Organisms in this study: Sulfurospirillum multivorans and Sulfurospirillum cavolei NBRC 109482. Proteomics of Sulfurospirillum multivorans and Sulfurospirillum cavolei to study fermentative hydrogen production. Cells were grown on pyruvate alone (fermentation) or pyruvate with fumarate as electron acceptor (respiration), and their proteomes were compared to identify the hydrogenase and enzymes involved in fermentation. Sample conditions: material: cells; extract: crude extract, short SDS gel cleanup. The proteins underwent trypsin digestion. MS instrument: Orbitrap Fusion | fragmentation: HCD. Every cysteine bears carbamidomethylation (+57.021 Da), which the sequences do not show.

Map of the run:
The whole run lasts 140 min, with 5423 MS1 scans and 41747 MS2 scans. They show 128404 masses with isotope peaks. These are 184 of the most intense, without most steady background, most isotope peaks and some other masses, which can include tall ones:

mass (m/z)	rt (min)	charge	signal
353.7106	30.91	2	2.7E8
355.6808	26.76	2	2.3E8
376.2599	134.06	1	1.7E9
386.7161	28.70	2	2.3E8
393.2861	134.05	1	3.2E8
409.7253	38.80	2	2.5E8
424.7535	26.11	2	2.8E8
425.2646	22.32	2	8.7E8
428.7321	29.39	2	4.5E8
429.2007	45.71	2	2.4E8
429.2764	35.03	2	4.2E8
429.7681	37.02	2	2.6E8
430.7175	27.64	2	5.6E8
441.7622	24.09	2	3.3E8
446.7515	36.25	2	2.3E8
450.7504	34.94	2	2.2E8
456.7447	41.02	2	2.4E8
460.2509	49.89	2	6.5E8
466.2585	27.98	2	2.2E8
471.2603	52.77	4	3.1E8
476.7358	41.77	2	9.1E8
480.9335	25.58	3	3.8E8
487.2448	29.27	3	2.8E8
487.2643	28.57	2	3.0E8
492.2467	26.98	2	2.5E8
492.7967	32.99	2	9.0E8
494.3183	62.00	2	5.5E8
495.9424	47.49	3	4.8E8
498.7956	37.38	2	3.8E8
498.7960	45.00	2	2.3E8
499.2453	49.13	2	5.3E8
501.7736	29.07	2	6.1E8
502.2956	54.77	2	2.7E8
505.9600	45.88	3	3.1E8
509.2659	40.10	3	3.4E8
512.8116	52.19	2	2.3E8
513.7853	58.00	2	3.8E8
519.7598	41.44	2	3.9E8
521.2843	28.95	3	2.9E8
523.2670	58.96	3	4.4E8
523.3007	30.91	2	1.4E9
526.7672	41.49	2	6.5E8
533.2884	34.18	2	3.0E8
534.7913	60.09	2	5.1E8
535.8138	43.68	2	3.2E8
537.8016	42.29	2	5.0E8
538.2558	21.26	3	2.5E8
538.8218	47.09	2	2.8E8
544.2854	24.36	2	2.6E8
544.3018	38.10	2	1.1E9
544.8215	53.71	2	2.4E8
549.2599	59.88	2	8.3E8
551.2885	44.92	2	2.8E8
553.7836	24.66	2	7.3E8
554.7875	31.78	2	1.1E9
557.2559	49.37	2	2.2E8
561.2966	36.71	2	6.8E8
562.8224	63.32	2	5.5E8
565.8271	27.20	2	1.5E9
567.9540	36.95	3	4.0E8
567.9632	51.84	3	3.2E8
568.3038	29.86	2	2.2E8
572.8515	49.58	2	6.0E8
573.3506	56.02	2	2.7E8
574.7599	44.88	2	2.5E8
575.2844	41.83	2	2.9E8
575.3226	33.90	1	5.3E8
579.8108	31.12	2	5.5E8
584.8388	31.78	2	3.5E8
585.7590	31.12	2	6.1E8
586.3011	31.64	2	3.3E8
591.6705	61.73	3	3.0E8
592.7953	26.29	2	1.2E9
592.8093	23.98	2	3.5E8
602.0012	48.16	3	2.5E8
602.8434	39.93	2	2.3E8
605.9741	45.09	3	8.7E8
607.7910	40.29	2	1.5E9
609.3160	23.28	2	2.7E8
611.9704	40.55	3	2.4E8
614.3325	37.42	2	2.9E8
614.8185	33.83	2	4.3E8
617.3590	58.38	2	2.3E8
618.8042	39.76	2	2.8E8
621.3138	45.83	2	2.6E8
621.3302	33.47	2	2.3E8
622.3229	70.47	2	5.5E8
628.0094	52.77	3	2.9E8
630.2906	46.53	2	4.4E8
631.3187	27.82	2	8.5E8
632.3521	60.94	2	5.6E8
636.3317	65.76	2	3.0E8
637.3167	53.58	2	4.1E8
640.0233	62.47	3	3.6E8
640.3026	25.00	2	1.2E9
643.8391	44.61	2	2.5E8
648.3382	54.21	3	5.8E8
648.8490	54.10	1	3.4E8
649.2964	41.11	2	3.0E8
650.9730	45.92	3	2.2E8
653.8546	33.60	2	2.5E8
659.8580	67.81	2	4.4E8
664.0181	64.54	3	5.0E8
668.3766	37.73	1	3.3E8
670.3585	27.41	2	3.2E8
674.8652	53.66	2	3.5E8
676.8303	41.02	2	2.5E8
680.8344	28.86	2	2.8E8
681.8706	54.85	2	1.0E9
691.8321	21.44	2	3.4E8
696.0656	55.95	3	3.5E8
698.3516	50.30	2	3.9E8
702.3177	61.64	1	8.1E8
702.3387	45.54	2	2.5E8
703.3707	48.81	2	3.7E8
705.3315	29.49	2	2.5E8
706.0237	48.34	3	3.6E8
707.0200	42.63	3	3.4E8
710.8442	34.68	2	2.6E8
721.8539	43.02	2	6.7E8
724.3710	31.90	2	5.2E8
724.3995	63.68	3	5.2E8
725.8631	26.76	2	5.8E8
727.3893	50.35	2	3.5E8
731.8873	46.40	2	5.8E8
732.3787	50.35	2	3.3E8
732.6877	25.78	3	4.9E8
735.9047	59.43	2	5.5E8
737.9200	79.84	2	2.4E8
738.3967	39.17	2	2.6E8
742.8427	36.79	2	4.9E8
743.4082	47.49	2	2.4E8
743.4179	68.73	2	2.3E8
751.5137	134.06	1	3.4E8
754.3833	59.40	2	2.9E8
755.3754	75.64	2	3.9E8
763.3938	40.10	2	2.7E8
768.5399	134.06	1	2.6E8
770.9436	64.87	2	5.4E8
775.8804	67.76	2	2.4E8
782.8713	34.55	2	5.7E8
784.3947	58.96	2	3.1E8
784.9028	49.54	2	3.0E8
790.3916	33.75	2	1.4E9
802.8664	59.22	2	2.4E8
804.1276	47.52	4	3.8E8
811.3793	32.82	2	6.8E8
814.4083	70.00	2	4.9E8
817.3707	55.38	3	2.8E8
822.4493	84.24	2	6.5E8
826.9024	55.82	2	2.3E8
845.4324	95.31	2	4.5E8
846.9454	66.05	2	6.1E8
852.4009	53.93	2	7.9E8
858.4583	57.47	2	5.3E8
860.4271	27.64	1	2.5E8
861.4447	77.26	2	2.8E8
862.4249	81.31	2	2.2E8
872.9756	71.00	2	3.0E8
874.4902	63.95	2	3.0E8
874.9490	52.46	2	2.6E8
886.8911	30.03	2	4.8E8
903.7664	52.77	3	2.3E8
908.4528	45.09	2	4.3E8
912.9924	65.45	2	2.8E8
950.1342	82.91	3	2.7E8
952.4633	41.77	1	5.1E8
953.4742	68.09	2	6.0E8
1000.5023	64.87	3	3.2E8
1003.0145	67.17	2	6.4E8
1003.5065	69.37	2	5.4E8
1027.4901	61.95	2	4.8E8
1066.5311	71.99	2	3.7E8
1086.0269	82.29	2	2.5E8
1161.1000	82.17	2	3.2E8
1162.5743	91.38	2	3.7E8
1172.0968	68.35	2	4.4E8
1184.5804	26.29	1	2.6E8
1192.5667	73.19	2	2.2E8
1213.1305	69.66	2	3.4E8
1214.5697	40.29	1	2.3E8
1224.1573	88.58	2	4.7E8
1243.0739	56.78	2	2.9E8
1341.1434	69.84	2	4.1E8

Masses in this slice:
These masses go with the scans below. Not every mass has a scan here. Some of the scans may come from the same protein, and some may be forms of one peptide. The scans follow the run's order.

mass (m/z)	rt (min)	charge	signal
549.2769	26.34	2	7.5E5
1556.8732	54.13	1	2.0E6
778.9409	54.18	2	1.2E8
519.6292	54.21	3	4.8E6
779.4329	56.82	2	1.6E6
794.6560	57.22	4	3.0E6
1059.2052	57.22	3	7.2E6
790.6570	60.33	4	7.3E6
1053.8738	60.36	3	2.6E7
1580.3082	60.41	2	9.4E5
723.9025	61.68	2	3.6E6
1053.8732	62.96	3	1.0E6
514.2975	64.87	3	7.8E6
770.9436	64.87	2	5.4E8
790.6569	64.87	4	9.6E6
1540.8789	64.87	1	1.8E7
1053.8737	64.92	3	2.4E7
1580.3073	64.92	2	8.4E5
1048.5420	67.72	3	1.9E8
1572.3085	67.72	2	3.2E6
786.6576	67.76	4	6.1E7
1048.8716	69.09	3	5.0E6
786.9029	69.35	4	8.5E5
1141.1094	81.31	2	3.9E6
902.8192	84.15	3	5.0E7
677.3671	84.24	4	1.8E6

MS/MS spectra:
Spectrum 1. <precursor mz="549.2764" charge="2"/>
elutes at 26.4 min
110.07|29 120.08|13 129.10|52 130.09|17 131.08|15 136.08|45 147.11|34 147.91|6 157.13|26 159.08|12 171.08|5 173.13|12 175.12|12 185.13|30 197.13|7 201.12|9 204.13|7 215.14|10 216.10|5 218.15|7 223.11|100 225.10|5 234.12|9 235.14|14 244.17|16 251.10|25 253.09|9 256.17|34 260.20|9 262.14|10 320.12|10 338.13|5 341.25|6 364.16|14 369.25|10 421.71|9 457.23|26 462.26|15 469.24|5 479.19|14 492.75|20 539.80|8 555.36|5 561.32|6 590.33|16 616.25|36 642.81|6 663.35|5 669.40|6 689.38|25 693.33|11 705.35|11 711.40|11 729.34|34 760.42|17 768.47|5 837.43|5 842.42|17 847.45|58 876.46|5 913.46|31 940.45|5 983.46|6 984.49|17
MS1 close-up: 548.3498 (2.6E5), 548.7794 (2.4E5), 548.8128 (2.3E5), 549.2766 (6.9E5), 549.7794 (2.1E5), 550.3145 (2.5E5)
Putative peptide: SYSAGAVTVDK 0.99
Source protein: L-asparagine amidohydrolase (ansA, A0AA86AQI4)
Matched peaks: 129.10: y1-H2O; 130.09: y1-NH3; 136.08: Y immonium; 147.11: y1; 216.10: int. SAG; 223.11: a2; 251.10: b2; 262.14: y2; 320.12: b3-H2O; 338.13: b3; 462.26: y4; 561.32: y5; 689.38: y7; 760.42: y8; 847.45: y9

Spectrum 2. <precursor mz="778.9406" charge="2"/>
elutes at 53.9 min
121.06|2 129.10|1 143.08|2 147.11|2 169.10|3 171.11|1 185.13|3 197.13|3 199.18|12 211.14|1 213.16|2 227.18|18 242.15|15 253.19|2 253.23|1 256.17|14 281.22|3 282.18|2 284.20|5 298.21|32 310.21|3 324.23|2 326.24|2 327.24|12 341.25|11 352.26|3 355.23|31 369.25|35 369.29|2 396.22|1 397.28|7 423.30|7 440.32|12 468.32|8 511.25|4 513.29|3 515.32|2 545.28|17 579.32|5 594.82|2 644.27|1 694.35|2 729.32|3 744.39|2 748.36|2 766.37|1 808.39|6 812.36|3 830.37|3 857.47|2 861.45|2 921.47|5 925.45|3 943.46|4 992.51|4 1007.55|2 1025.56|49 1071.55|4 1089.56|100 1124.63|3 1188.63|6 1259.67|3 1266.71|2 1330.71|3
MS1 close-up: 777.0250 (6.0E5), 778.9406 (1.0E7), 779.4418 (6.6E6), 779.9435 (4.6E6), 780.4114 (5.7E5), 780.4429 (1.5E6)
Putative peptide: LLAAVPAINDM(ox)ATIK 0.99
Source protein: L-asparagine amidohydrolase (ansA, A0AA86AQI4)
Matched peaks: 129.10: y1-H2O; 143.08: int. AA; 147.11: y1; 169.10: int. PA; 171.11: int. AV; 185.13: int. LA; 197.13: int. VP; 199.18: a2; 227.18: b2; 242.15: int. AAV; 256.17: int. LAA; 282.18: int. PAI; 298.21: b3; 341.25: a4; 355.23: int. LAAV; 369.25: b4; 396.22: int. PAIN; 440.32: a5; 468.32: b5; 511.25: int. PAIND; 513.29: y10-CH4SO^2; 515.32: y5-CH4SO; 545.28: y10^2; 579.32: y5; 594.82: y11^2; 694.35: y6; 744.39: y7-CH4SO; 808.39: y7; 857.47: y8-CH4SO; 921.47: y8; 992.51: y9; 1025.56: y10-CH4SO; 1071.55: y10-H2O; 1089.56: y10; 1124.63: y11-CH4SO; 1188.63: y11; 1259.67: y12; 1266.71: y13-CH4SO; 1330.71: y13

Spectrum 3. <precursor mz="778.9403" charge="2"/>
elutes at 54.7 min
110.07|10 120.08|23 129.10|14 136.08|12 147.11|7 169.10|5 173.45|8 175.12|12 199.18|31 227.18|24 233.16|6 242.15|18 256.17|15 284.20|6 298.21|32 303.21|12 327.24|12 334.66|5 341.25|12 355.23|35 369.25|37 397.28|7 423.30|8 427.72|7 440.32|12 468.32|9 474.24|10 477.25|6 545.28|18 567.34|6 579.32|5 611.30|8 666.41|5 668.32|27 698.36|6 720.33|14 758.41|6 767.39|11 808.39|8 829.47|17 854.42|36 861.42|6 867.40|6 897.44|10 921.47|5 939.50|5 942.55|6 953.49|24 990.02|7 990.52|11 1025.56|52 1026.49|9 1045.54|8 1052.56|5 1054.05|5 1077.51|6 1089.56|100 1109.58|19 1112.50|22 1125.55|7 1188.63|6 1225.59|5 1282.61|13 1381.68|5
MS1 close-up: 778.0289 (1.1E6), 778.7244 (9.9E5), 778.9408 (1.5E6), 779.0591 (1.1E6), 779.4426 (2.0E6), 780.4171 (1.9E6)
Same precursor as scan 2. Shared peaks include that scan's b5, y1, y5, y7, y8, y10, y10^2 and y11.
Putative peptide: LLAAVPAINDM(ox)ATIK 0.99
Source protein: L-asparagine amidohydrolase (ansA, A0AA86AQI4)
Matched peaks: 129.10: y1-H2O; 147.11: y1; 199.18: a2; 227.18: b2; 242.15: int. AAV; 256.17: int. LAA; 298.21: b3; 341.25: a4; 355.23: int. LAAV; 369.25: b4; 440.32: a5; 468.32: b5; 545.28: y10^2; 579.32: y5; 808.39: y7; 921.47: y8; 1025.56: y10-CH4SO; 1089.56: y10; 1188.63: y11
Further peaks fit a co-eluting peptide: GRDYIDFTSGIGVVSVGHGNQR [z=3] - 175.12: y1; 474.24: y4; 611.30: y5; 668.32: y6; 720.33: b6; 767.39: y7; 854.42: y8; 867.40: b7; 953.49: y9; 1052.56: y10; 1109.58: y11; 1112.50: b10; 1225.59: b11; 1282.61: b12; 1381.68: b13

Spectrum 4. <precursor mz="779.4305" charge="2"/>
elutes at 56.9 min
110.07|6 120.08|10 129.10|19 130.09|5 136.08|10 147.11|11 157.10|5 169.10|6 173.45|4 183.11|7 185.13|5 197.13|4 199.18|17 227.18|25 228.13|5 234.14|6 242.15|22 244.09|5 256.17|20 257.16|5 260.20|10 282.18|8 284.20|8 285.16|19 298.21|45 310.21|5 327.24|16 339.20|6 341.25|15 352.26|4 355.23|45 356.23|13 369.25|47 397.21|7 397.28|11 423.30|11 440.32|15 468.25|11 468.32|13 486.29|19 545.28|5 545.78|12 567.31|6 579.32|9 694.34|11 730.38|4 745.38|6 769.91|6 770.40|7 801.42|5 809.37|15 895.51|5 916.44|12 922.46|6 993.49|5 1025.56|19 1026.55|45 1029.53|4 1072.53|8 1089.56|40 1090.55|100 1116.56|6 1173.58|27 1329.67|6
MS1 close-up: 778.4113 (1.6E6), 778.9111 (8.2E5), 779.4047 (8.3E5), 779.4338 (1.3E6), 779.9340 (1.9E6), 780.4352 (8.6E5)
Against scan 2, this peptide measures about 0.98 Da heavier. Shared peaks include that scan's b2, b3, b4, b5, y1, y5 and y6. Moved by the same mass, divided by the ion's charge: scan 2's y7 to 809.37, y8 to 922.46, y9 to 993.49, y10 to 1090.55, y10^2 to 545.78.
Putative peptide: LLAAVPAIN(deam)DM(ox)ATIK 0.99
Source protein: L-asparagine amidohydrolase (ansA, A0AA86AQI4)
Matched peaks: 129.10: y1-H2O; 130.09: y1-NH3; 147.11: y1; 199.18: a2; 227.18: b2; 242.15: int. AAV; 256.17: int. LAA; 260.20: y2; 282.18: int. PAI; 298.21: b3; 339.20: int. AAVP; 341.25: a4; 355.23: int. LAAV; 369.25: b4; 397.21: int. PAIN(deam); 440.32: a5; 468.32: b5; 545.78: y10^2; 579.32: y5; 694.34: y6; 745.38: y7-CH4SO; 809.37: y7; 922.46: y8; 993.49: y9; 1026.55: y10-CH4SO; 1072.53: y10-H2O; 1090.55: y10

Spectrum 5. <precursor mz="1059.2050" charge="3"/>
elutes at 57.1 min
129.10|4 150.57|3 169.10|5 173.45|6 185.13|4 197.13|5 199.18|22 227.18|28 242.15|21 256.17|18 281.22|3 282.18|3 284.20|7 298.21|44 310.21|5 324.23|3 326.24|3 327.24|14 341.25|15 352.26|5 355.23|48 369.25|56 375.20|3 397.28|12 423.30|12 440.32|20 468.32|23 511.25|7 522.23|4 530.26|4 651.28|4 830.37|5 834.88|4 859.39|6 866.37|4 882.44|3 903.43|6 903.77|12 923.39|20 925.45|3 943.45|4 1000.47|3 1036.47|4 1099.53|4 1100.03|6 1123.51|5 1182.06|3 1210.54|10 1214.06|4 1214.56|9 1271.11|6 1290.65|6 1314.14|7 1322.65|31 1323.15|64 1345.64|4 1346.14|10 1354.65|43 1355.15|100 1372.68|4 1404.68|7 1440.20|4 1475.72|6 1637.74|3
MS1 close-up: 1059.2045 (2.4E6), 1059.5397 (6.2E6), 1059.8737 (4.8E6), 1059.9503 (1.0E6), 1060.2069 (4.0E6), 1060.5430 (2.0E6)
Relative to scan 2, the neutral mass is about 1618.73 Da heavier. Shared peaks include that scan's b2, b3, b4 and b5. Shifted by that mass, divided by the ion's charge: scan 2's y10^2 to 1354.65 (y25^2 here).
Putative peptide: LLAAVPAINDM(ox)ATIKGEQISSIGSQEM(ox)NNK 0.99
Source protein: L-asparagine amidohydrolase (ansA, A0AA86AQI4)
Matched peaks: 129.10: y1-H2O; 199.18: a2; 227.18: b2; 242.15: int. AAV; 256.17: int. LAA; 282.18: int. PAI; 298.21: b3; 341.25: a4; 355.23: int. LAAV; 369.25: b4; 375.20: y3; 440.32: a5; 468.32: b5; 511.25: int. PAIND; 522.23: y4; 651.28: y5; 859.39: y8-CH4SO; 866.37: y7; 923.39: y8; 1036.47: y9; 1099.53: y20^2; 1100.03: y20^2 13C; 1123.51: y10; 1182.06: y22-CH4SO^2; 1210.54: y11; 1214.06: y22^2; 1214.56: y22^2 13C; 1322.65: y25-CH4SO^2; 1323.15: y25-CH4SO^2 13C; 1345.64: y25-H2O^2; 1346.14: y25-NH3^2; 1354.65: y25^2; 1355.15: y25^2 13C; 1637.74: y15

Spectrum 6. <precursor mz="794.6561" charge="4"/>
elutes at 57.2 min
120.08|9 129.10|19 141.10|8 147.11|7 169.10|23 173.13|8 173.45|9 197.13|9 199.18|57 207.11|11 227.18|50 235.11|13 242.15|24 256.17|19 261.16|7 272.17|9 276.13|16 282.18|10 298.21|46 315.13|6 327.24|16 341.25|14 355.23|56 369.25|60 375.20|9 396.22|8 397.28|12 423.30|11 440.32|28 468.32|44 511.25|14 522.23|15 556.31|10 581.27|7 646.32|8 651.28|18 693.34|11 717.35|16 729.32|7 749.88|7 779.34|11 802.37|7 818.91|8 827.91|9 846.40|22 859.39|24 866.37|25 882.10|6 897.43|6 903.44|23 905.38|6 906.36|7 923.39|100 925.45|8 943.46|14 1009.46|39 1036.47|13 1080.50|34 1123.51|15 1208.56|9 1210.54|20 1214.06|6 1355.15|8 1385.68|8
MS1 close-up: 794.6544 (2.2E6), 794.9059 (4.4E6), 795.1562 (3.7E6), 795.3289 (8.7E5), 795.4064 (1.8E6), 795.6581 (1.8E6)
The same neutral mass as scan 5, in a different charge state and at about the same time. Shared peaks include scan 5's y4, y5, y7, y8, y9, y10, y11 and y22^2.
Putative peptide: LLAAVPAINDM(ox)ATIKGEQISSIGSQEM(ox)NNK 0.99
Source protein: L-asparagine amidohydrolase (ansA, A0AA86AQI4)
Matched peaks: 129.10: y1-H2O; 141.10: int. PA-CO; 147.11: y1; 169.10: int. PA; 197.13: int. VP; 199.18: a2; 227.18: b2; 242.15: int. QI; 256.17: int. LAA; 261.16: y2; 282.18: int. PAI; 298.21: b3; 315.13: int. GEQ; 341.25: a4; 355.23: int. LAAV; 369.25: b4; 375.20: y3; 396.22: int. PAIN; 440.32: a5; 468.32: b5; 511.25: int. PAIND; 522.23: y4; 651.28: y5; 779.34: y6; 802.37: y7-CH4SO; 859.39: y8-CH4SO; 866.37: y7; 903.44: y25^3; 905.38: y8-H2O; 906.36: y8-NH3; 923.39: y8; 1036.47: y9; 1123.51: y10; 1210.54: y11; 1214.06: y22^2
Further peaks fit a co-eluting peptide: SFFQAYEAEVNER [z=2] - 235.11: b2; 581.27: b5; 646.32: y5; 717.35: y6; 846.40: y7; 1009.46: y8; 1080.50: y9; 1208.56: y10

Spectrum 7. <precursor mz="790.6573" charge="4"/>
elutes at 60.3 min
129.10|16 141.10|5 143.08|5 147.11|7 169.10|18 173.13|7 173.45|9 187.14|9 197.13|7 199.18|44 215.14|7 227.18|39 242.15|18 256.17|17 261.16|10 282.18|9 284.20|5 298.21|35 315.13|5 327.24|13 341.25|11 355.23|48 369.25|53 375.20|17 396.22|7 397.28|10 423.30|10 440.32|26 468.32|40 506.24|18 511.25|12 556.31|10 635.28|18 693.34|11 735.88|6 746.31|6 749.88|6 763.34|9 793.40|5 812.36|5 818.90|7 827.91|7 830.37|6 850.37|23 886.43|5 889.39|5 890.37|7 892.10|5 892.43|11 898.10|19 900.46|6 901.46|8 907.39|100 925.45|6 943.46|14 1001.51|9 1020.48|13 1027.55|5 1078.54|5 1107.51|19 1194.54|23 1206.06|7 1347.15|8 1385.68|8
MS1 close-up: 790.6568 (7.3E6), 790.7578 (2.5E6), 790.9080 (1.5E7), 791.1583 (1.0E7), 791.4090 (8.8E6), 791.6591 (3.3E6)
Against scan 5, this peptide measures about 15.99 Da lighter. Recurring here: that scan's b2, b3, b4, b5 and y3. Moved by the same mass: that scan's y4 to 506.24, y5 to 635.28, y7 to 850.37, y8 to 907.39, y9 to 1020.48.
Putative peptide: LLAAVPAINDM(ox)ATIKGEQISSIGSQEMNNK 0.99
Source protein: L-asparagine amidohydrolase (ansA, A0AA86AQI4)
Matched peaks: 129.10: y1-H2O; 141.10: int. PA-CO; 143.08: int. AA; 147.11: y1; 169.10: int. PA; 187.14: int. TI-CO; 197.13: int. VP; 199.18: a2; 215.14: int. TI; 227.18: b2; 242.15: int. QI; 256.17: int. LAA; 261.16: y2; 282.18: int. PAI; 298.21: b3; 315.13: int. GEQ; 341.25: a4; 355.23: int. LAAV; 369.25: b4; 375.20: y3; 396.22: int. PAIN; 440.32: a5; 468.32: b5; 506.24: y4; 511.25: int. PAIND; 635.28: y5; 746.31: y6-NH3; 763.34: y6; 850.37: y7; 889.39: y8-H2O; 890.37: y8-NH3; 898.10: y25^3; 907.39: y8; 1020.48: y9; 1107.51: y10; 1194.54: y11; 1206.06: y22^2

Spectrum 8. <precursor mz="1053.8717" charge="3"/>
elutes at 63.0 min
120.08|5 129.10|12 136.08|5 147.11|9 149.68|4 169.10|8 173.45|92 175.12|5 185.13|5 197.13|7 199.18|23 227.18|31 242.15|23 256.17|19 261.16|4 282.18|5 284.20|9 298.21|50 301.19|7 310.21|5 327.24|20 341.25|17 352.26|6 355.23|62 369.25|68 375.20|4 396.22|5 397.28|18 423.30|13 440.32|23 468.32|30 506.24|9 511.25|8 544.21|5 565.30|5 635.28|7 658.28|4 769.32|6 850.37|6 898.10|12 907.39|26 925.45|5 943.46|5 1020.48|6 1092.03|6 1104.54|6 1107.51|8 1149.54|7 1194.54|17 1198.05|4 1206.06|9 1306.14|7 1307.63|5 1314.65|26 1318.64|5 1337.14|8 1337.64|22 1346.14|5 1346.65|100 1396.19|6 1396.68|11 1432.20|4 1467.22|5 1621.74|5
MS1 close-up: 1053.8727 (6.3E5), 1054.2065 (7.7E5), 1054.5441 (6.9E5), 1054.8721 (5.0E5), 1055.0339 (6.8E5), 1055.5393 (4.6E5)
Same neutral mass as scan 7, in a different charge state, but 3 min later. Recurring here: scan 7's y4, y5, y7, y8, y9, y10, y11 and y22^2.
Putative peptide: LLAAVPAINDM(ox)ATIKGEQISSIGSQEMNNK 0.99
Source protein: L-asparagine amidohydrolase (ansA, A0AA86AQI4)
Matched peaks: 129.10: y1-H2O; 147.11: y1; 169.10: int. PA; 185.13: int. LA; 197.13: int. VP; 199.18: a2; 227.18: b2; 242.15: int. QI; 256.17: int. LAA; 261.16: y2; 282.18: int. PAI; 298.21: b3; 341.25: a4; 355.23: int. LAAV; 369.25: b4; 375.20: y3; 396.22: int. PAIN; 440.32: a5; 468.32: b5; 506.24: y4; 511.25: int. PAIND; 635.28: y5; 658.28: int. PAINDM(ox); 850.37: y7; 907.39: y8; 1020.48: y9; 1107.51: y10; 1194.54: y11; 1206.06: y22^2; 1307.63: y12; 1314.65: y25-CH4SO^2; 1337.64: y25-H2O^2; 1346.65: y25^2; 1396.19: y26^2; 1396.68: y26^2 13C; 1467.22: y28^2; 1621.74: y15

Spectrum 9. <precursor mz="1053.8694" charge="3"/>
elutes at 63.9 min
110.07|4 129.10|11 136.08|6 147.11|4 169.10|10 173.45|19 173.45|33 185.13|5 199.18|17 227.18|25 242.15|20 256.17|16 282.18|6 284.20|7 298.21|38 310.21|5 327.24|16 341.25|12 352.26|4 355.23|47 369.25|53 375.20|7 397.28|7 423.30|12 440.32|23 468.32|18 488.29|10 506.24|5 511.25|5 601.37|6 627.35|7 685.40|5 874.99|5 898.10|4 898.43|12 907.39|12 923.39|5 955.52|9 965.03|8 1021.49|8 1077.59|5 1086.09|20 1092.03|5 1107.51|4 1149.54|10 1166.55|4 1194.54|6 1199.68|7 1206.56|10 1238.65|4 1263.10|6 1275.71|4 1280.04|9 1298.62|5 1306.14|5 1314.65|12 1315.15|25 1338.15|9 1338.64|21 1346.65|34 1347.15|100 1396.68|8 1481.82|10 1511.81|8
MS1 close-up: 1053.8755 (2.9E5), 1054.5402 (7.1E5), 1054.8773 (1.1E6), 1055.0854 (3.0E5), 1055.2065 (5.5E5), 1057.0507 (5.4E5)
Same precursor as scan 8. Recurring here: that scan's b5, y1, y3, y4, y8, y10, y11 and y25^2.
Putative peptide: LLAAVPAINDM(ox)ATIKGEQISSIGSQEMNNK 0.90
Source protein: L-asparagine amidohydrolase (ansA, A0AA86AQI4)
Matched peaks: 129.10: y1-H2O; 147.11: y1; 199.18: a2; 227.18: b2; 242.15: int. AAV; 256.17: int. LAA; 282.18: int. PAI; 298.21: b3; 341.25: a4; 355.23: int. LAAV; 369.25: b4; 375.20: y3; 440.32: a5; 468.32: b5; 506.24: y4; 511.25: int. PAIND; 907.39: y8; 1107.51: y10; 1194.54: y11; 1314.65: y25-CH4SO^2; 1315.15: y25-CH4SO^2 13C; 1338.15: y25-NH3^2; 1338.64: y25-NH3^2 13C; 1346.65: y25^2; 1347.15: y25^2 13C

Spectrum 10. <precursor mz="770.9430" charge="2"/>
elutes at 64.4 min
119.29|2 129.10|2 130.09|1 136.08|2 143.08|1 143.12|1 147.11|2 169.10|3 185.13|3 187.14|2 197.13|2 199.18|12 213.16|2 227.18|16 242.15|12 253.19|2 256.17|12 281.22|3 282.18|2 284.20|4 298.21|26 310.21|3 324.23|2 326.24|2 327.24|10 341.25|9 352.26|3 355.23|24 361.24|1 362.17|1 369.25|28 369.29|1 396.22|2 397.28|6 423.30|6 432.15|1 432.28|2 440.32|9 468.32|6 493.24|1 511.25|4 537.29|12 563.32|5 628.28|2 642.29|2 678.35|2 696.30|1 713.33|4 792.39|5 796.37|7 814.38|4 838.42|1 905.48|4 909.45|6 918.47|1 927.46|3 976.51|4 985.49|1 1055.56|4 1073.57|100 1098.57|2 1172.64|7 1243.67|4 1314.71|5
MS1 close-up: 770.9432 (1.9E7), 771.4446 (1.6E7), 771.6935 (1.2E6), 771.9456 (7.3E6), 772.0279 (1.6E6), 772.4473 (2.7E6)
Against scan 3, the neutral mass is about 15.99 Da lighter. Shared peaks include scan 3's b2, b3, b4, b5 and y1. Moved by the same mass, divided by the ion's charge: scan 3's y5 to 563.32, y7 to 792.39, y8 to 905.48, y10 to 1073.57, y10^2 to 537.29.
Putative peptide: LLAAVPAINDMATIK 0.99
Source protein: L-asparagine amidohydrolase (ansA, A0AA86AQI4)
Matched peaks: 129.10: y1-H2O; 130.09: y1-NH3; 143.08: int. AA; 147.11: y1; 169.10: int. PA; 185.13: int. LA; 197.13: int. VP; 199.18: a2; 227.18: b2; 242.15: int. AAV; 256.17: int. LAA; 282.18: int. PAI; 298.21: b3; 341.25: a4; 355.23: int. LAAV; 361.24: y3; 369.25: b4; 396.22: int. PAIN; 432.15: int. NDMA; 432.28: y4; 440.32: a5; 468.32: b5; 511.25: int. PAIND; 537.29: y10^2; 563.32: y5; 642.29: int. PAINDM; 678.35: y6; 792.39: y7; 905.48: y8; 976.51: y9; 1055.56: y10-H2O; 1073.57: y10; 1172.64: y11; 1243.67: y12; 1314.71: y13

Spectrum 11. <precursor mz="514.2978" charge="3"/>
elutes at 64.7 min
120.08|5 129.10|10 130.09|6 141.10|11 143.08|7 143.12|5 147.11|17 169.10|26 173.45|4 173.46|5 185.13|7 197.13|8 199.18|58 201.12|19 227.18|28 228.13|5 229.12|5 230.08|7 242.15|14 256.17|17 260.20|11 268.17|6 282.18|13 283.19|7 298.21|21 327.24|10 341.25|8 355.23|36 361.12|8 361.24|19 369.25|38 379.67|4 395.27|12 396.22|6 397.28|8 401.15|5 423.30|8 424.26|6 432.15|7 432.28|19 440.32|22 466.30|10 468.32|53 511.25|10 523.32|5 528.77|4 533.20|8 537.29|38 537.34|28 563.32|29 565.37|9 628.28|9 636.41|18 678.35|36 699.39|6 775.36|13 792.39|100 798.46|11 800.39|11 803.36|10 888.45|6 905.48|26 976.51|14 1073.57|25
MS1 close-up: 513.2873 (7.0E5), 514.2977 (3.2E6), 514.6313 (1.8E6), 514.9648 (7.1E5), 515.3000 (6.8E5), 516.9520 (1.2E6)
The same neutral mass as scan 10, at another charge and at about the same time. Shared peaks include scan 10's y4, y5, y6, y7, y8, y9, y10 and y10^2.
Putative peptide: LLAAVPAINDMATIK 0.99
Source protein: L-asparagine amidohydrolase (ansA, A0AA86AQI4)
Matched peaks: 129.10: y1-H2O; 130.09: y1-NH3; 141.10: int. PA-CO; 143.08: int. AA; 147.11: y1; 169.10: int. PA; 185.13: int. LA; 197.13: int. VP; 199.18: a2; 227.18: b2; 228.13: int. IN; 230.08: int. ND; 242.15: int. AAV; 256.17: int. LAA; 260.20: y2; 268.17: int. AVP; 282.18: int. PAI; 298.21: b3; 341.25: a4; 355.23: int. LAAV; 361.12: int. NDM; 361.24: y3; 369.25: b4; 396.22: int. PAIN; 432.15: int. NDMA; 432.28: y4; 440.32: a5; 468.32: b5; 511.25: int. PAIND; 528.77: y10-NH3^2; 537.29: y10^2; 563.32: y5; 565.37: b6; 636.41: b7; 678.35: y6; 775.36: y7-NH3; 792.39: y7; 888.45: y8-NH3; 905.48: y8; 976.51: y9; 1073.57: y10

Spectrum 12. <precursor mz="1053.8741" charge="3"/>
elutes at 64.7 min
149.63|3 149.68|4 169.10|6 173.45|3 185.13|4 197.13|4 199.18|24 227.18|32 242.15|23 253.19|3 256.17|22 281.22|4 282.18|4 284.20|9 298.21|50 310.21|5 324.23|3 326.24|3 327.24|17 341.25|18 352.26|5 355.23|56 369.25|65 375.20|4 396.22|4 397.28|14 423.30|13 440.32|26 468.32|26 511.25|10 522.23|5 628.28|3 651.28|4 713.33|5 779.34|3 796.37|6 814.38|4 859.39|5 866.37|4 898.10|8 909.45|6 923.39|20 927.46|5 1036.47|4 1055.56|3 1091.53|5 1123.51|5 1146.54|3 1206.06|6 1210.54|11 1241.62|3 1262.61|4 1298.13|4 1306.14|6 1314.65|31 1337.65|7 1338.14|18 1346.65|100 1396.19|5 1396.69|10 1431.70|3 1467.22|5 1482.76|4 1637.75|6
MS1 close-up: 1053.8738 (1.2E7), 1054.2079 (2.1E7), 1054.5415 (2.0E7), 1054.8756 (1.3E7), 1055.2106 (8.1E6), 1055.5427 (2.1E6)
Same neutral mass as scan 7, in a different charge state, but 4 min later. A modification may sit on another residue here, which would move the fragments between the two sites. Shared peaks include that scan's b2, b3, b4, b5, y3 and y22^2.
Putative peptide: LLAAVPAINDMATIKGEQISSIGSQEM(ox)NNK 0.99
Source protein: L-asparagine amidohydrolase (ansA, A0AA86AQI4)
Matched peaks: 169.10: int. PA; 185.13: int. LA; 197.13: int. VP; 199.18: a2; 227.18: b2; 242.15: int. QI; 256.17: int. LAA; 282.18: int. PAI; 298.21: b3; 341.25: a4; 355.23: int. LAAV; 369.25: b4; 375.20: y3; 396.22: int. PAIN; 440.32: a5; 468.32: b5; 511.25: int. PAIND; 522.23: y4; 651.28: y5; 779.34: y6; 859.39: y8-CH4SO; 866.37: y7; 923.39: y8; 1036.47: y9; 1091.53: y20^2; 1123.51: y10; 1146.54: y11-CH4SO; 1206.06: y22^2; 1210.54: y11; 1262.61: y23^2; 1298.13: y24^2; 1314.65: y25-CH4SO^2; 1337.65: y25-H2O^2; 1338.14: y25-NH3^2; 1346.65: y25^2; 1396.19: y26^2; 1396.69: y26^2 13C; 1431.70: y27^2; 1467.22: y28^2; 1637.75: y15

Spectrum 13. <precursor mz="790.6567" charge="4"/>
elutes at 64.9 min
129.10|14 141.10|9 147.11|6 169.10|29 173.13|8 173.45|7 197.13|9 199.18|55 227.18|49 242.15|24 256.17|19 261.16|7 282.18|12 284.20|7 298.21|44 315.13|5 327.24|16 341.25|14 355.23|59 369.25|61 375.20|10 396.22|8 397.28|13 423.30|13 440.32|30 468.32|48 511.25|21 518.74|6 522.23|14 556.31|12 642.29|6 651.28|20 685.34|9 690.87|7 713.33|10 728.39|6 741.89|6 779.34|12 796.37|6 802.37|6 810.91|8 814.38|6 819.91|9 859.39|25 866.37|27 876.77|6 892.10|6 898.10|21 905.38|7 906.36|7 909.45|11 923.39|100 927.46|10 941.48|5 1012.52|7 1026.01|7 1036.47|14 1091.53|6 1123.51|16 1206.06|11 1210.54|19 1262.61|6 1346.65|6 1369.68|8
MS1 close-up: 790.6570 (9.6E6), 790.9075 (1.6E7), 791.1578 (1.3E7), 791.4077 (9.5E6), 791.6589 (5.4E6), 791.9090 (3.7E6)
The same precursor as scan 7, but 5 min later. A modification may sit on another residue here, which would move the fragments between the two sites. The peaks in common include scan 7's b3, b4, b5, y1, y2, y3, y22^2 and y25^3.
Putative peptide: LLAAVPAINDMATIKGEQISSIGSQEM(ox)NNK 0.99
Source protein: L-asparagine amidohydrolase (ansA, A0AA86AQI4)
Matched peaks: 129.10: y1-H2O; 141.10: int. PA-CO; 147.11: y1; 169.10: int. PA; 197.13: int. VP; 199.18: a2; 227.18: b2; 242.15: int. QI; 256.17: int. LAA; 261.16: y2; 282.18: int. PAI; 298.21: b3; 315.13: int. GEQ; 341.25: a4; 355.23: int. LAAV; 369.25: b4; 375.20: y3; 396.22: int. PAIN; 440.32: a5; 468.32: b5; 511.25: int. PAIND; 518.74: y9^2; 522.23: y4; 642.29: int. PAINDM; 651.28: y5; 779.34: y6; 802.37: y7-CH4SO; 859.39: y8-CH4SO; 866.37: y7; 898.10: y25^3; 905.38: y8-H2O; 906.36: y8-NH3; 923.39: y8; 1026.01: y19^2; 1036.47: y9; 1091.53: y20^2; 1123.51: y10; 1206.06: y22^2; 1210.54: y11; 1262.61: y23^2; 1346.65: y25^2

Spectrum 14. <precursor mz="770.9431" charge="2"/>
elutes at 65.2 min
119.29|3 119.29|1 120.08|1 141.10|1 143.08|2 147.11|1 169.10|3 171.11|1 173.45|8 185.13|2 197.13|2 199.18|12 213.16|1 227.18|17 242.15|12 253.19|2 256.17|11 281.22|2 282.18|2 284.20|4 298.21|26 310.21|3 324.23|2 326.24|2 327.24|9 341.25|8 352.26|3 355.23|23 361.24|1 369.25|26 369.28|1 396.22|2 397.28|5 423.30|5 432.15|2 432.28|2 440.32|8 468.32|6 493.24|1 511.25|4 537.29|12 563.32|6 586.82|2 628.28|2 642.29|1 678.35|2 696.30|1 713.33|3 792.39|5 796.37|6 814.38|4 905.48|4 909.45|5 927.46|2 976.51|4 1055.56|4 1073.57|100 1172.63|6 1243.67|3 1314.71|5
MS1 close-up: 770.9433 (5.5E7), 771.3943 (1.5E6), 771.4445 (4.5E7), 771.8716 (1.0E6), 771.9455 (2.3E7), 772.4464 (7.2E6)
The same neutral mass as scan 11, at another charge. The peaks in common include scan 11's y4, y5, y6, y7, y8, y9, y10 and y10^2.
Putative peptide: LLAAVPAINDMATIK 0.99
Source protein: L-asparagine amidohydrolase (ansA, A0AA86AQI4)
Matched peaks: 141.10: int. PA-CO; 143.08: int. AA; 147.11: y1; 169.10: int. PA; 171.11: int. AV; 185.13: int. LA; 197.13: int. VP; 199.18: a2; 227.18: b2; 242.15: int. AAV; 256.17: int. LAA; 282.18: int. PAI; 298.21: b3; 341.25: a4; 355.23: int. LAAV; 361.24: y3; 369.25: b4; 396.22: int. PAIN; 432.15: int. NDMA; 432.28: y4; 440.32: a5; 468.32: b5; 511.25: int. PAIND; 537.29: y10^2; 563.32: y5; 586.82: y11^2; 642.29: int. PAINDM; 678.35: y6; 792.39: y7; 905.48: y8; 976.51: y9; 1055.56: y10-H2O; 1073.57: y10; 1172.63: y11; 1243.67: y12; 1314.71: y13

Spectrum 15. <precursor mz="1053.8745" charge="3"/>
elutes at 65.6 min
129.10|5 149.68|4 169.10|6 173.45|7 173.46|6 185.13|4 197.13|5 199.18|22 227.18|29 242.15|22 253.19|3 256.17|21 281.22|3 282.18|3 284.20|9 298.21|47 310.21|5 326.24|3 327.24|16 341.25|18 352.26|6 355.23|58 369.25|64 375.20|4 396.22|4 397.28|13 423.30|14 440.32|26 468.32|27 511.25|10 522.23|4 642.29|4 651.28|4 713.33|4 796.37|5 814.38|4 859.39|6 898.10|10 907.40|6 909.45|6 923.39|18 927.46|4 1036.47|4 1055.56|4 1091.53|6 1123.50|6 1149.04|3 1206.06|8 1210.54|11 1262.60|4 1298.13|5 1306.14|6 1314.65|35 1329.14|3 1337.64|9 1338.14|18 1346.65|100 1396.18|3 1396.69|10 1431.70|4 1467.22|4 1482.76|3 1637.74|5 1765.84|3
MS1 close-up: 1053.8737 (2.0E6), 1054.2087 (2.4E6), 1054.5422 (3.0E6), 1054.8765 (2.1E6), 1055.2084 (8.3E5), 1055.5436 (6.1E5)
Same precursor as scan 12. Recurring here: scan 12's y20^2, y22^2, y23^2, y24^2, y25^2, y26^2, y27^2 and y28^2.
Putative peptide: LLAAVPAINDMATIKGEQISSIGSQEM(ox)NNK 0.99
Source protein: L-asparagine amidohydrolase (ansA, A0AA86AQI4)
Matched peaks: 129.10: y1-H2O; 169.10: int. PA; 185.13: int. LA; 197.13: int. VP; 199.18: a2; 227.18: b2; 242.15: int. QI; 256.17: int. LAA; 282.18: int. PAI; 298.21: b3; 341.25: a4; 355.23: int. LAAV; 369.25: b4; 375.20: y3; 396.22: int. PAIN; 440.32: a5; 468.32: b5; 511.25: int. PAIND; 522.23: y4; 642.29: int. PAINDM; 651.28: y5; 859.39: y8-CH4SO; 923.39: y8; 1036.47: y9; 1091.53: y20^2; 1123.50: y10; 1149.04: y21^2; 1206.06: y22^2; 1210.54: y11; 1262.60: y23^2; 1298.13: y24^2; 1314.65: y25-CH4SO^2; 1337.64: y25-H2O^2; 1338.14: y25-NH3^2; 1346.65: y25^2; 1396.18: y26^2; 1396.69: y26^2 13C; 1431.70: y27^2; 1467.22: y28^2; 1637.74: y15; 1765.84: y16

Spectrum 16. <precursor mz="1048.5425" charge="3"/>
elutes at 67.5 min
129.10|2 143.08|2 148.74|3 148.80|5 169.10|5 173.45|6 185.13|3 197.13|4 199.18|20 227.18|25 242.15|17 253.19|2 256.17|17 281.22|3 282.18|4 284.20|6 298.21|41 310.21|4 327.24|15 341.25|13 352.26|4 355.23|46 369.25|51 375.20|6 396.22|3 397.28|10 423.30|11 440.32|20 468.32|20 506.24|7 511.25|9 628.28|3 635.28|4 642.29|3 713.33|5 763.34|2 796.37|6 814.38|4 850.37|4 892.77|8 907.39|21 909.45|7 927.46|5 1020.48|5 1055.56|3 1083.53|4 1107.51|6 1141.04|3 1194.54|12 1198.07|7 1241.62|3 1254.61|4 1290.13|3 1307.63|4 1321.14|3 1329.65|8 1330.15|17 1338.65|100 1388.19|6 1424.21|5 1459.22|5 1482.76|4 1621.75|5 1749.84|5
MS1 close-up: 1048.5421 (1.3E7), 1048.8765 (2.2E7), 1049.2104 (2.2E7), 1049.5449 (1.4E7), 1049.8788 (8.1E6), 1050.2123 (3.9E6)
Relative to scan 9, this peptide measures about 15.98 Da lighter. Recurring here: that scan's b3, b4, b5, y3, y4, y8, y10 and y11. Moved by the same mass, divided by the ion's charge: that scan's y25^2 to 1338.65.
Putative peptide: LLAAVPAINDMATIKGEQISSIGSQEMNNK 0.99
Source protein: L-asparagine amidohydrolase (ansA, A0AA86AQI4)
Matched peaks: 129.10: y1-H2O; 143.08: int. AA; 169.10: int. PA; 185.13: int. LA; 197.13: int. VP; 199.18: a2; 227.18: b2; 242.15: int. QI; 256.17: int. LAA; 282.18: int. PAI; 298.21: b3; 341.25: a4; 355.23: int. LAAV; 369.25: b4; 375.20: y3; 396.22: int. PAIN; 440.32: a5; 468.32: b5; 506.24: y4; 511.25: int. PAIND; 635.28: y5; 642.29: int. PAINDM; 763.34: y6; 850.37: y7; 907.39: y8; 1020.48: y9; 1083.53: y20^2; 1107.51: y10; 1141.04: y21^2; 1194.54: y11; 1198.07: y22^2; 1254.61: y23^2; 1290.13: y24^2; 1307.63: y12; 1329.65: y25-H2O^2; 1330.15: y25-NH3^2; 1338.65: y25^2; 1388.19: y26^2; 1459.22: y28^2; 1621.75: y15; 1749.84: y16

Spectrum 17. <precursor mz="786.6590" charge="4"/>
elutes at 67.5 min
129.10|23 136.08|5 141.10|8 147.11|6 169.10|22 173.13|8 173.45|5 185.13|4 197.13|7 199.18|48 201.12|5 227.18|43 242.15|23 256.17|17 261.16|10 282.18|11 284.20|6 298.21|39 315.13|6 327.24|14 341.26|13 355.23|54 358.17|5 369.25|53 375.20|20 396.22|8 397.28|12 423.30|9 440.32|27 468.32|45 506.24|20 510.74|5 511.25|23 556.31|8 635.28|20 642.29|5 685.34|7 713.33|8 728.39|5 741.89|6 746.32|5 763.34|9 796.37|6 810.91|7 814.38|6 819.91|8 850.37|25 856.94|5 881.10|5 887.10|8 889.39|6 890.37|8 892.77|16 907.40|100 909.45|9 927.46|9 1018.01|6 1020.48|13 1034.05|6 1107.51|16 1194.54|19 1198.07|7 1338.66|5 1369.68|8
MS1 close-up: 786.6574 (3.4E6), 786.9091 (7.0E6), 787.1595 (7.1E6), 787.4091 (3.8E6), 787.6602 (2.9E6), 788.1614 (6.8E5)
Same neutral mass as scan 16, in a different charge state and at about the same time. The peaks in common include that scan's y6, y7, y8, y9, y10, y11, y22^2 and y25^2.
Putative peptide: LLAAVPAINDMATIKGEQISSIGSQEMNNK 0.99
Source protein: L-asparagine amidohydrolase (ansA, A0AA86AQI4)
Matched peaks: 129.10: y1-H2O; 141.10: int. PA-CO; 147.11: y1; 169.10: int. PA; 173.13: int. IS-CO; 185.13: int. LA; 197.13: int. VP; 199.18: a2; 201.12: int. IS; 227.18: b2; 242.15: int. QI; 256.17: int. LAA; 261.16: y2; 282.18: int. PAI; 298.21: b3; 315.13: int. GEQ; 341.26: a4; 355.23: int. LAAV; 358.17: y3-NH3; 369.25: b4; 375.20: y3; 396.22: int. PAIN; 440.32: a5; 468.32: b5; 506.24: y4; 510.74: y9^2; 511.25: int. PAIND; 635.28: y5; 642.29: int. PAINDM; 746.32: y6-NH3; 763.34: y6; 850.37: y7; 889.39: y8-H2O; 890.37: y8-NH3; 892.77: y25^3; 907.40: y8; 1018.01: y19^2; 1020.48: y9; 1107.51: y10; 1194.54: y11; 1198.07: y22^2; 1338.66: y25^2

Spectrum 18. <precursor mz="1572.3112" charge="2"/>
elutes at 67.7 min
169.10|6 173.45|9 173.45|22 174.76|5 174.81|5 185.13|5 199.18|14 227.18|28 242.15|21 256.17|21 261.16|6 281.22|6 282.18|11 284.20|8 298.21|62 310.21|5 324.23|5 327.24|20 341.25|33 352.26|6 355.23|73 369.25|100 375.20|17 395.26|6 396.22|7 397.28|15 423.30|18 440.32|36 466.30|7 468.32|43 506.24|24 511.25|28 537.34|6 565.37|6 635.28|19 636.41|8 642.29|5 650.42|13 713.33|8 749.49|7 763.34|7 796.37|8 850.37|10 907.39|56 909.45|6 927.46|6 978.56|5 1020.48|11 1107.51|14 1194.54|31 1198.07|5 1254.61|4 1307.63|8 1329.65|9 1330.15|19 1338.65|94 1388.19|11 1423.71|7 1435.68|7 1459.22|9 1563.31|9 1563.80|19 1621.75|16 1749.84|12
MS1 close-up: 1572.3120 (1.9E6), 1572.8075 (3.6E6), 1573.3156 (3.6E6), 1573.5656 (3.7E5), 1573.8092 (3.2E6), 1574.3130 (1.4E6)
Same neutral mass as scan 17, in a different charge state and at about the same time. The peaks in common include scan 17's y6, y7, y8, y9, y10, y11, y22^2 and y25^2.
Putative peptide: LLAAVPAINDMATIKGEQISSIGSQEMNNK 0.99
Source protein: L-asparagine amidohydrolase (ansA, A0AA86AQI4)
Matched peaks: 169.10: int. PA; 185.13: int. LA; 199.18: a2; 227.18: b2; 242.15: int. QI; 256.17: int. LAA; 261.16: y2; 282.18: int. PAI; 298.21: b3; 341.25: a4; 355.23: int. LAAV; 369.25: b4; 375.20: y3; 396.22: int. PAIN; 440.32: a5; 468.32: b5; 506.24: y4; 511.25: int. PAIND; 565.37: b6; 635.28: y5; 636.41: b7; 642.29: int. PAINDM; 749.49: b8; 763.34: y6; 850.37: y7; 907.39: y8; 978.56: b10; 1020.48: y9; 1107.51: y10; 1194.54: y11; 1198.07: y22^2; 1254.61: y23^2; 1307.63: y12; 1329.65: y25-H2O^2; 1330.15: y25-NH3^2; 1338.65: y25^2; 1388.19: y26^2; 1423.71: y27^2; 1435.68: y13; 1459.22: y28^2; 1563.31: precursor-H2O^2; 1563.80: precursor-NH3^2; 1621.75: y15; 1749.84: y16

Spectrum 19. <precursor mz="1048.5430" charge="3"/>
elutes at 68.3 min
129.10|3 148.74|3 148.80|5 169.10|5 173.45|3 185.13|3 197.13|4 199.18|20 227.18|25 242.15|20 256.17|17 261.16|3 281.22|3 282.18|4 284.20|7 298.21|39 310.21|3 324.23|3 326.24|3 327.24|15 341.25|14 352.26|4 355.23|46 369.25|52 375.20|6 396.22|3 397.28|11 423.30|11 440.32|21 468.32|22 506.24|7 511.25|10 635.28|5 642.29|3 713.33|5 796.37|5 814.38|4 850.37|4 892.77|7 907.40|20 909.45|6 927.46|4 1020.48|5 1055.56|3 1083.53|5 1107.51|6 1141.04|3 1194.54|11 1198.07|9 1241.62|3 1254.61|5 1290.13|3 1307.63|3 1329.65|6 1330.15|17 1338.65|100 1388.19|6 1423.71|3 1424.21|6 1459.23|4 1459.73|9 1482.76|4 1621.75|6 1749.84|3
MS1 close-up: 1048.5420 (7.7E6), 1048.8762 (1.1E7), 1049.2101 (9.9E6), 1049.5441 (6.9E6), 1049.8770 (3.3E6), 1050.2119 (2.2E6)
The same neutral mass as scan 17, in a different charge state. The peaks in common include that scan's y5, y7, y8, y9, y10, y11, y22^2 and y25^2.
Putative peptide: LLAAVPAINDMATIKGEQISSIGSQEMNNK 0.99
Source protein: L-asparagine amidohydrolase (ansA, A0AA86AQI4)
Matched peaks: 129.10: y1-H2O; 169.10: int. PA; 185.13: int. LA; 197.13: int. VP; 199.18: a2; 227.18: b2; 242.15: int. QI; 256.17: int. LAA; 261.16: y2; 282.18: int. PAI; 298.21: b3; 341.25: a4; 355.23: int. LAAV; 369.25: b4; 375.20: y3; 396.22: int. PAIN; 440.32: a5; 468.32: b5; 506.24: y4; 511.25: int. PAIND; 635.28: y5; 642.29: int. PAINDM; 850.37: y7; 907.40: y8; 1020.48: y9; 1083.53: y20^2; 1107.51: y10; 1141.04: y21^2; 1194.54: y11; 1198.07: y22^2; 1254.61: y23^2; 1290.13: y24^2; 1307.63: y12; 1329.65: y25-H2O^2; 1330.15: y25-NH3^2; 1338.65: y25^2; 1388.19: y26^2; 1423.71: y27^2; 1424.21: y27^2 13C; 1459.23: y28^2; 1459.73: y28^2 13C; 1621.75: y15; 1749.84: y16

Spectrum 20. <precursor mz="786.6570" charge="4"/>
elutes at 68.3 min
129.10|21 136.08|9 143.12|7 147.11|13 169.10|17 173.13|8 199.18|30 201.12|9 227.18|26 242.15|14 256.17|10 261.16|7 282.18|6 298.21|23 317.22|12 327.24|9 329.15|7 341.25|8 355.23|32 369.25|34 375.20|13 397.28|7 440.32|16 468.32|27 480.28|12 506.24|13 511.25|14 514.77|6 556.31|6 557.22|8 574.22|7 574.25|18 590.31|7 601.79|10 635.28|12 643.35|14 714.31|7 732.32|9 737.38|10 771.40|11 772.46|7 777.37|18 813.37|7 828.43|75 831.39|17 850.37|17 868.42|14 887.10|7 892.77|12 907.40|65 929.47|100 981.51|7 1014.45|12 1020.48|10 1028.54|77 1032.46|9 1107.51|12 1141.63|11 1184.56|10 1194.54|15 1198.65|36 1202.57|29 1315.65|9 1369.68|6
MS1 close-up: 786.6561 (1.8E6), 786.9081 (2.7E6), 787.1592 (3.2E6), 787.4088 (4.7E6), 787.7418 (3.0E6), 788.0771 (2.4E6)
The same neutral mass as scan 16, in a different charge state. Recurring here: scan 16's y3, y4, y5, y7, y8, y9, y10 and y11.
Putative peptide: LLAAVPAINDMATIKGEQISSIGSQEMNNK 0.90
Source protein: L-asparagine amidohydrolase (ansA, A0AA86AQI4)
Matched peaks: 129.10: y1-H2O; 147.11: y1; 199.18: a2; 227.18: b2; 242.15: int. AAV; 256.17: int. LAA; 261.16: y2; 282.18: int. PAI; 298.21: b3; 341.25: a4; 355.23: int. LAAV; 369.25: b4; 375.20: y3; 440.32: a5; 468.32: b5; 506.24: y4; 511.25: int. PAIND; 635.28: y5; 850.37: y7; 892.77: y25^3; 907.40: y8; 1020.48: y9; 1107.51: y10; 1194.54: y11

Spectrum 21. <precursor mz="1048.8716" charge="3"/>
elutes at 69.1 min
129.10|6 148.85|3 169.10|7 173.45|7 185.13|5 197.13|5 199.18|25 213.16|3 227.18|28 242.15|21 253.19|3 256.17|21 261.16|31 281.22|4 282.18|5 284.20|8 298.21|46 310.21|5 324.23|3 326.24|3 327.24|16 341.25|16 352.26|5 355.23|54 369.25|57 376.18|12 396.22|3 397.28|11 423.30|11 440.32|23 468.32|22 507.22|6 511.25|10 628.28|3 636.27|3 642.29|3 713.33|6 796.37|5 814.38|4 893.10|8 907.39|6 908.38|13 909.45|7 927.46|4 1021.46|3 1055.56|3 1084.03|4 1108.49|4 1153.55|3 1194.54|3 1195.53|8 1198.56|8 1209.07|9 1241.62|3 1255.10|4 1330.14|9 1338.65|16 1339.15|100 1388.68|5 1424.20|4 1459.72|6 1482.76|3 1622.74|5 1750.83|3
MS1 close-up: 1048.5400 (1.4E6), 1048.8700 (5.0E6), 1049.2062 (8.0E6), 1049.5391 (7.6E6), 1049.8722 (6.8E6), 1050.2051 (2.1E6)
Relative to scan 18, this peptide measures about 0.99 Da heavier. Shared peaks include scan 18's b2, b3, b4, b5 and y2. Moved by the same mass: scan 18's y3 to 376.18, y4 to 507.22, y5 to 636.27, y8 to 908.38, y9 to 1021.46.
Putative peptide: LLAAVPAINDMATIKGEQISSIGSQEMN(deam)NK 0.95
Source protein: L-asparagine amidohydrolase (ansA, A0AA86AQI4)
Matched peaks: 129.10: y1-H2O; 169.10: int. PA; 185.13: int. LA; 197.13: int. VP; 199.18: a2; 227.18: b2; 242.15: int. QI; 256.17: int. LAA; 261.16: y2; 282.18: int. PAI; 298.21: b3; 341.25: a4; 355.23: int. LAAV; 369.25: b4; 376.18: y3; 396.22: int. PAIN; 440.32: a5; 468.32: b5; 507.22: y4; 511.25: int. PAIND; 636.27: y5; 642.29: int. PAINDM; 908.38: y8; 1021.46: y9; 1084.03: y20^2; 1108.49: y10; 1195.53: y11; 1198.56: y22^2; 1255.10: y23^2; 1330.14: y25-H2O^2; 1339.15: y25^2; 1388.68: y26^2; 1424.20: y27^2; 1459.72: y28^2; 1622.74: y15; 1750.83: y16

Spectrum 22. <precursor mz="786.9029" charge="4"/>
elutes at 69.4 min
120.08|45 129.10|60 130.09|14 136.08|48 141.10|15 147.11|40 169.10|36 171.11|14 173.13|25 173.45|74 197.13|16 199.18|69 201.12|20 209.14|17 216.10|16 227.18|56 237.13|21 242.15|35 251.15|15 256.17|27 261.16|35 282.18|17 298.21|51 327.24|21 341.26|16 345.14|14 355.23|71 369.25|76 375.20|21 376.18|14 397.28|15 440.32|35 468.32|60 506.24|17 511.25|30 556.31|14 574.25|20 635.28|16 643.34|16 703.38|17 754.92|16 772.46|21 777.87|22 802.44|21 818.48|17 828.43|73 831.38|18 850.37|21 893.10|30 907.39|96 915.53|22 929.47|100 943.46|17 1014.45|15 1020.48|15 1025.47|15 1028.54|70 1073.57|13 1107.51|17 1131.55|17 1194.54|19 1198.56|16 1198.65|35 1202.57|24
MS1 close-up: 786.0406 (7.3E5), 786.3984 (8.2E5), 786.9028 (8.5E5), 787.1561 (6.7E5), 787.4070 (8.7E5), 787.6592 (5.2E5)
The same neutral mass as scan 21, at another charge and at about the same time. A modification may sit on another residue here, which would move the fragments between the two sites. Shared peaks include scan 21's b2, b3, b4, b5, y2 and y22^2.
Putative peptide: LLAAVPAIN(deam)DMATIKGEQISSIGSQEMNNK 0.75; or LLAAVPAINDMATIKGEQ(deam)ISSIGSQEMNNK 0.10
Source protein: L-asparagine amidohydrolase (ansA, A0AA86AQI4)
Matched peaks, assuming the first: 129.10: y1-H2O; 130.09: y1-NH3; 147.11: y1; 199.18: a2; 227.18: b2; 242.15: int. AAV; 256.17: int. LAA; 261.16: y2; 282.18: int. PAI; 298.21: b3; 341.26: a4; 345.14: int. SQE; 355.23: int. LAAV; 369.25: b4; 375.20: y3; 440.32: a5; 468.32: b5; 506.24: y4; 635.28: y5; 850.37: y7; 893.10: y25^3; 907.39: y8; 1020.48: y9; 1107.51: y10; 1194.54: y11; 1198.56: y22^2

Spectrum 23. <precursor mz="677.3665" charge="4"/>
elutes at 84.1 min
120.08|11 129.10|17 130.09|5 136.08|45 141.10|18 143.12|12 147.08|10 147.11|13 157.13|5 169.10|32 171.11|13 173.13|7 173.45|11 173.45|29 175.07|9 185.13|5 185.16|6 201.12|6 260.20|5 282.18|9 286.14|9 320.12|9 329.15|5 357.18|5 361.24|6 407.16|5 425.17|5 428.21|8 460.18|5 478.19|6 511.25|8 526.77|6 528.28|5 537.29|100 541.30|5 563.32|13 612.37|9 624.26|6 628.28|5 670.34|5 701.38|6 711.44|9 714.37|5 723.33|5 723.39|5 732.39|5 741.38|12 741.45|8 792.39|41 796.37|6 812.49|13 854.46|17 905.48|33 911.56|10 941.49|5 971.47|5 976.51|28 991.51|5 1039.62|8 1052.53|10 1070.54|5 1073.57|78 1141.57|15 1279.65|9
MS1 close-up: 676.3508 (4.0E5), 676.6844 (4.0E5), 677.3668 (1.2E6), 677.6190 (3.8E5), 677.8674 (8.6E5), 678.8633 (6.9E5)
Relative to scan 14, the neutral mass is about 1165.57 Da heavier. The peaks in common include scan 14's y1, y3, y5, y7, y8, y9, y10 and y10^2.
Putative peptide: SSYSAGAVTVDKLLAAVPAINDMATIK 0.99
Source protein: L-asparagine amidohydrolase (ansA, A0AA86AQI4)
Matched peaks: 129.10: y1-H2O; 130.09: y1-NH3; 136.08: Y immonium; 141.10: int. PA-CO; 143.12: int. AV-CO; 147.08: a2; 147.11: y1; 157.13: int. LA-CO; 169.10: int. PA; 171.11: int. AV; 173.13: int. VT-CO; 175.07: b2; 185.13: int. LA; 201.12: int. VT; 260.20: y2; 282.18: int. PAI; 320.12: b3-H2O; 361.24: y3; 407.16: b4-H2O; 425.17: b4; 478.19: b5-H2O; 511.25: int. PAIND; 528.28: y10-H2O^2; 537.29: y10^2; 563.32: y5; 624.26: b7; 723.33: b8; 723.39: b15-H2O^2; 732.39: b15^2; 792.39: y7; 905.48: y8; 976.51: y9; 1073.57: y10; 1279.65: b13

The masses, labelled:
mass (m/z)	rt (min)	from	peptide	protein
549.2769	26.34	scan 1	SYSAGAVTVDK	ansA
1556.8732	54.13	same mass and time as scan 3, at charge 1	LLAAVPAINDM(ox)ATIK	ansA
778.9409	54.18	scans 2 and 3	LLAAVPAINDM(ox)ATIK	ansA
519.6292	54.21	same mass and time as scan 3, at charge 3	LLAAVPAINDM(ox)ATIK	ansA
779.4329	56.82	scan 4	LLAAVPAIN(deam)DM(ox)ATIK	ansA
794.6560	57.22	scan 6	LLAAVPAINDM(ox)ATIKGEQISSIGSQEM(ox)NNK	ansA
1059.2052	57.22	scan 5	LLAAVPAINDM(ox)ATIKGEQISSIGSQEM(ox)NNK	ansA
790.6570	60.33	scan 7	LLAAVPAINDM(ox)ATIKGEQISSIGSQEMNNK	ansA
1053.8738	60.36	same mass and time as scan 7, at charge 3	LLAAVPAINDM(ox)ATIKGEQISSIGSQEMNNK	ansA
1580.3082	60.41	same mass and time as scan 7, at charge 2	LLAAVPAINDM(ox)ATIKGEQISSIGSQEMNNK	ansA
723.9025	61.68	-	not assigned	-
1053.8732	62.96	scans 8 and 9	LLAAVPAINDM(ox)ATIKGEQISSIGSQEMNNK	ansA
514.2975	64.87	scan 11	LLAAVPAINDMATIK	ansA
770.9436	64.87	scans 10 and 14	LLAAVPAINDMATIK	ansA
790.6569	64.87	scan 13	LLAAVPAINDMATIKGEQISSIGSQEM(ox)NNK	ansA
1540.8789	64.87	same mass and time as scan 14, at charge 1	LLAAVPAINDMATIK	ansA
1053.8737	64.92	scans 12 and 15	LLAAVPAINDMATIKGEQISSIGSQEM(ox)NNK	ansA
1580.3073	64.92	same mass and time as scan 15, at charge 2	LLAAVPAINDMATIKGEQISSIGSQEM(ox)NNK	ansA
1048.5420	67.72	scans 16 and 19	LLAAVPAINDMATIKGEQISSIGSQEMNNK	ansA
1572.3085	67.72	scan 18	LLAAVPAINDMATIKGEQISSIGSQEMNNK	ansA
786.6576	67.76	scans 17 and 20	LLAAVPAINDMATIKGEQISSIGSQEMNNK	ansA
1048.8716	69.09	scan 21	LLAAVPAINDMATIKGEQISSIGSQEMN(deam)NK	ansA
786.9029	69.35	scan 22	LLAAVPAIN(deam)DMATIKGEQISSIGSQEMNNK (site uncertain)	ansA
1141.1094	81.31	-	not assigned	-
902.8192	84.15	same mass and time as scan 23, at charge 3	SSYSAGAVTVDKLLAAVPAINDMATIK	ansA
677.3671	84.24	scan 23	SSYSAGAVTVDKLLAAVPAINDMATIK	ansA

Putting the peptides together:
- Scans 1, 2, 3, 4, 5, 6, 7, 8, 9, 10, 11, 12, 13, 14, 15, 16, 17, 18, 19, 20, 21, 22 and 23: 4 peptides of L-asparagine amidohydrolase (ansA, A0AA86AQI4). These scans cover residues 43-84 of its 348 residues.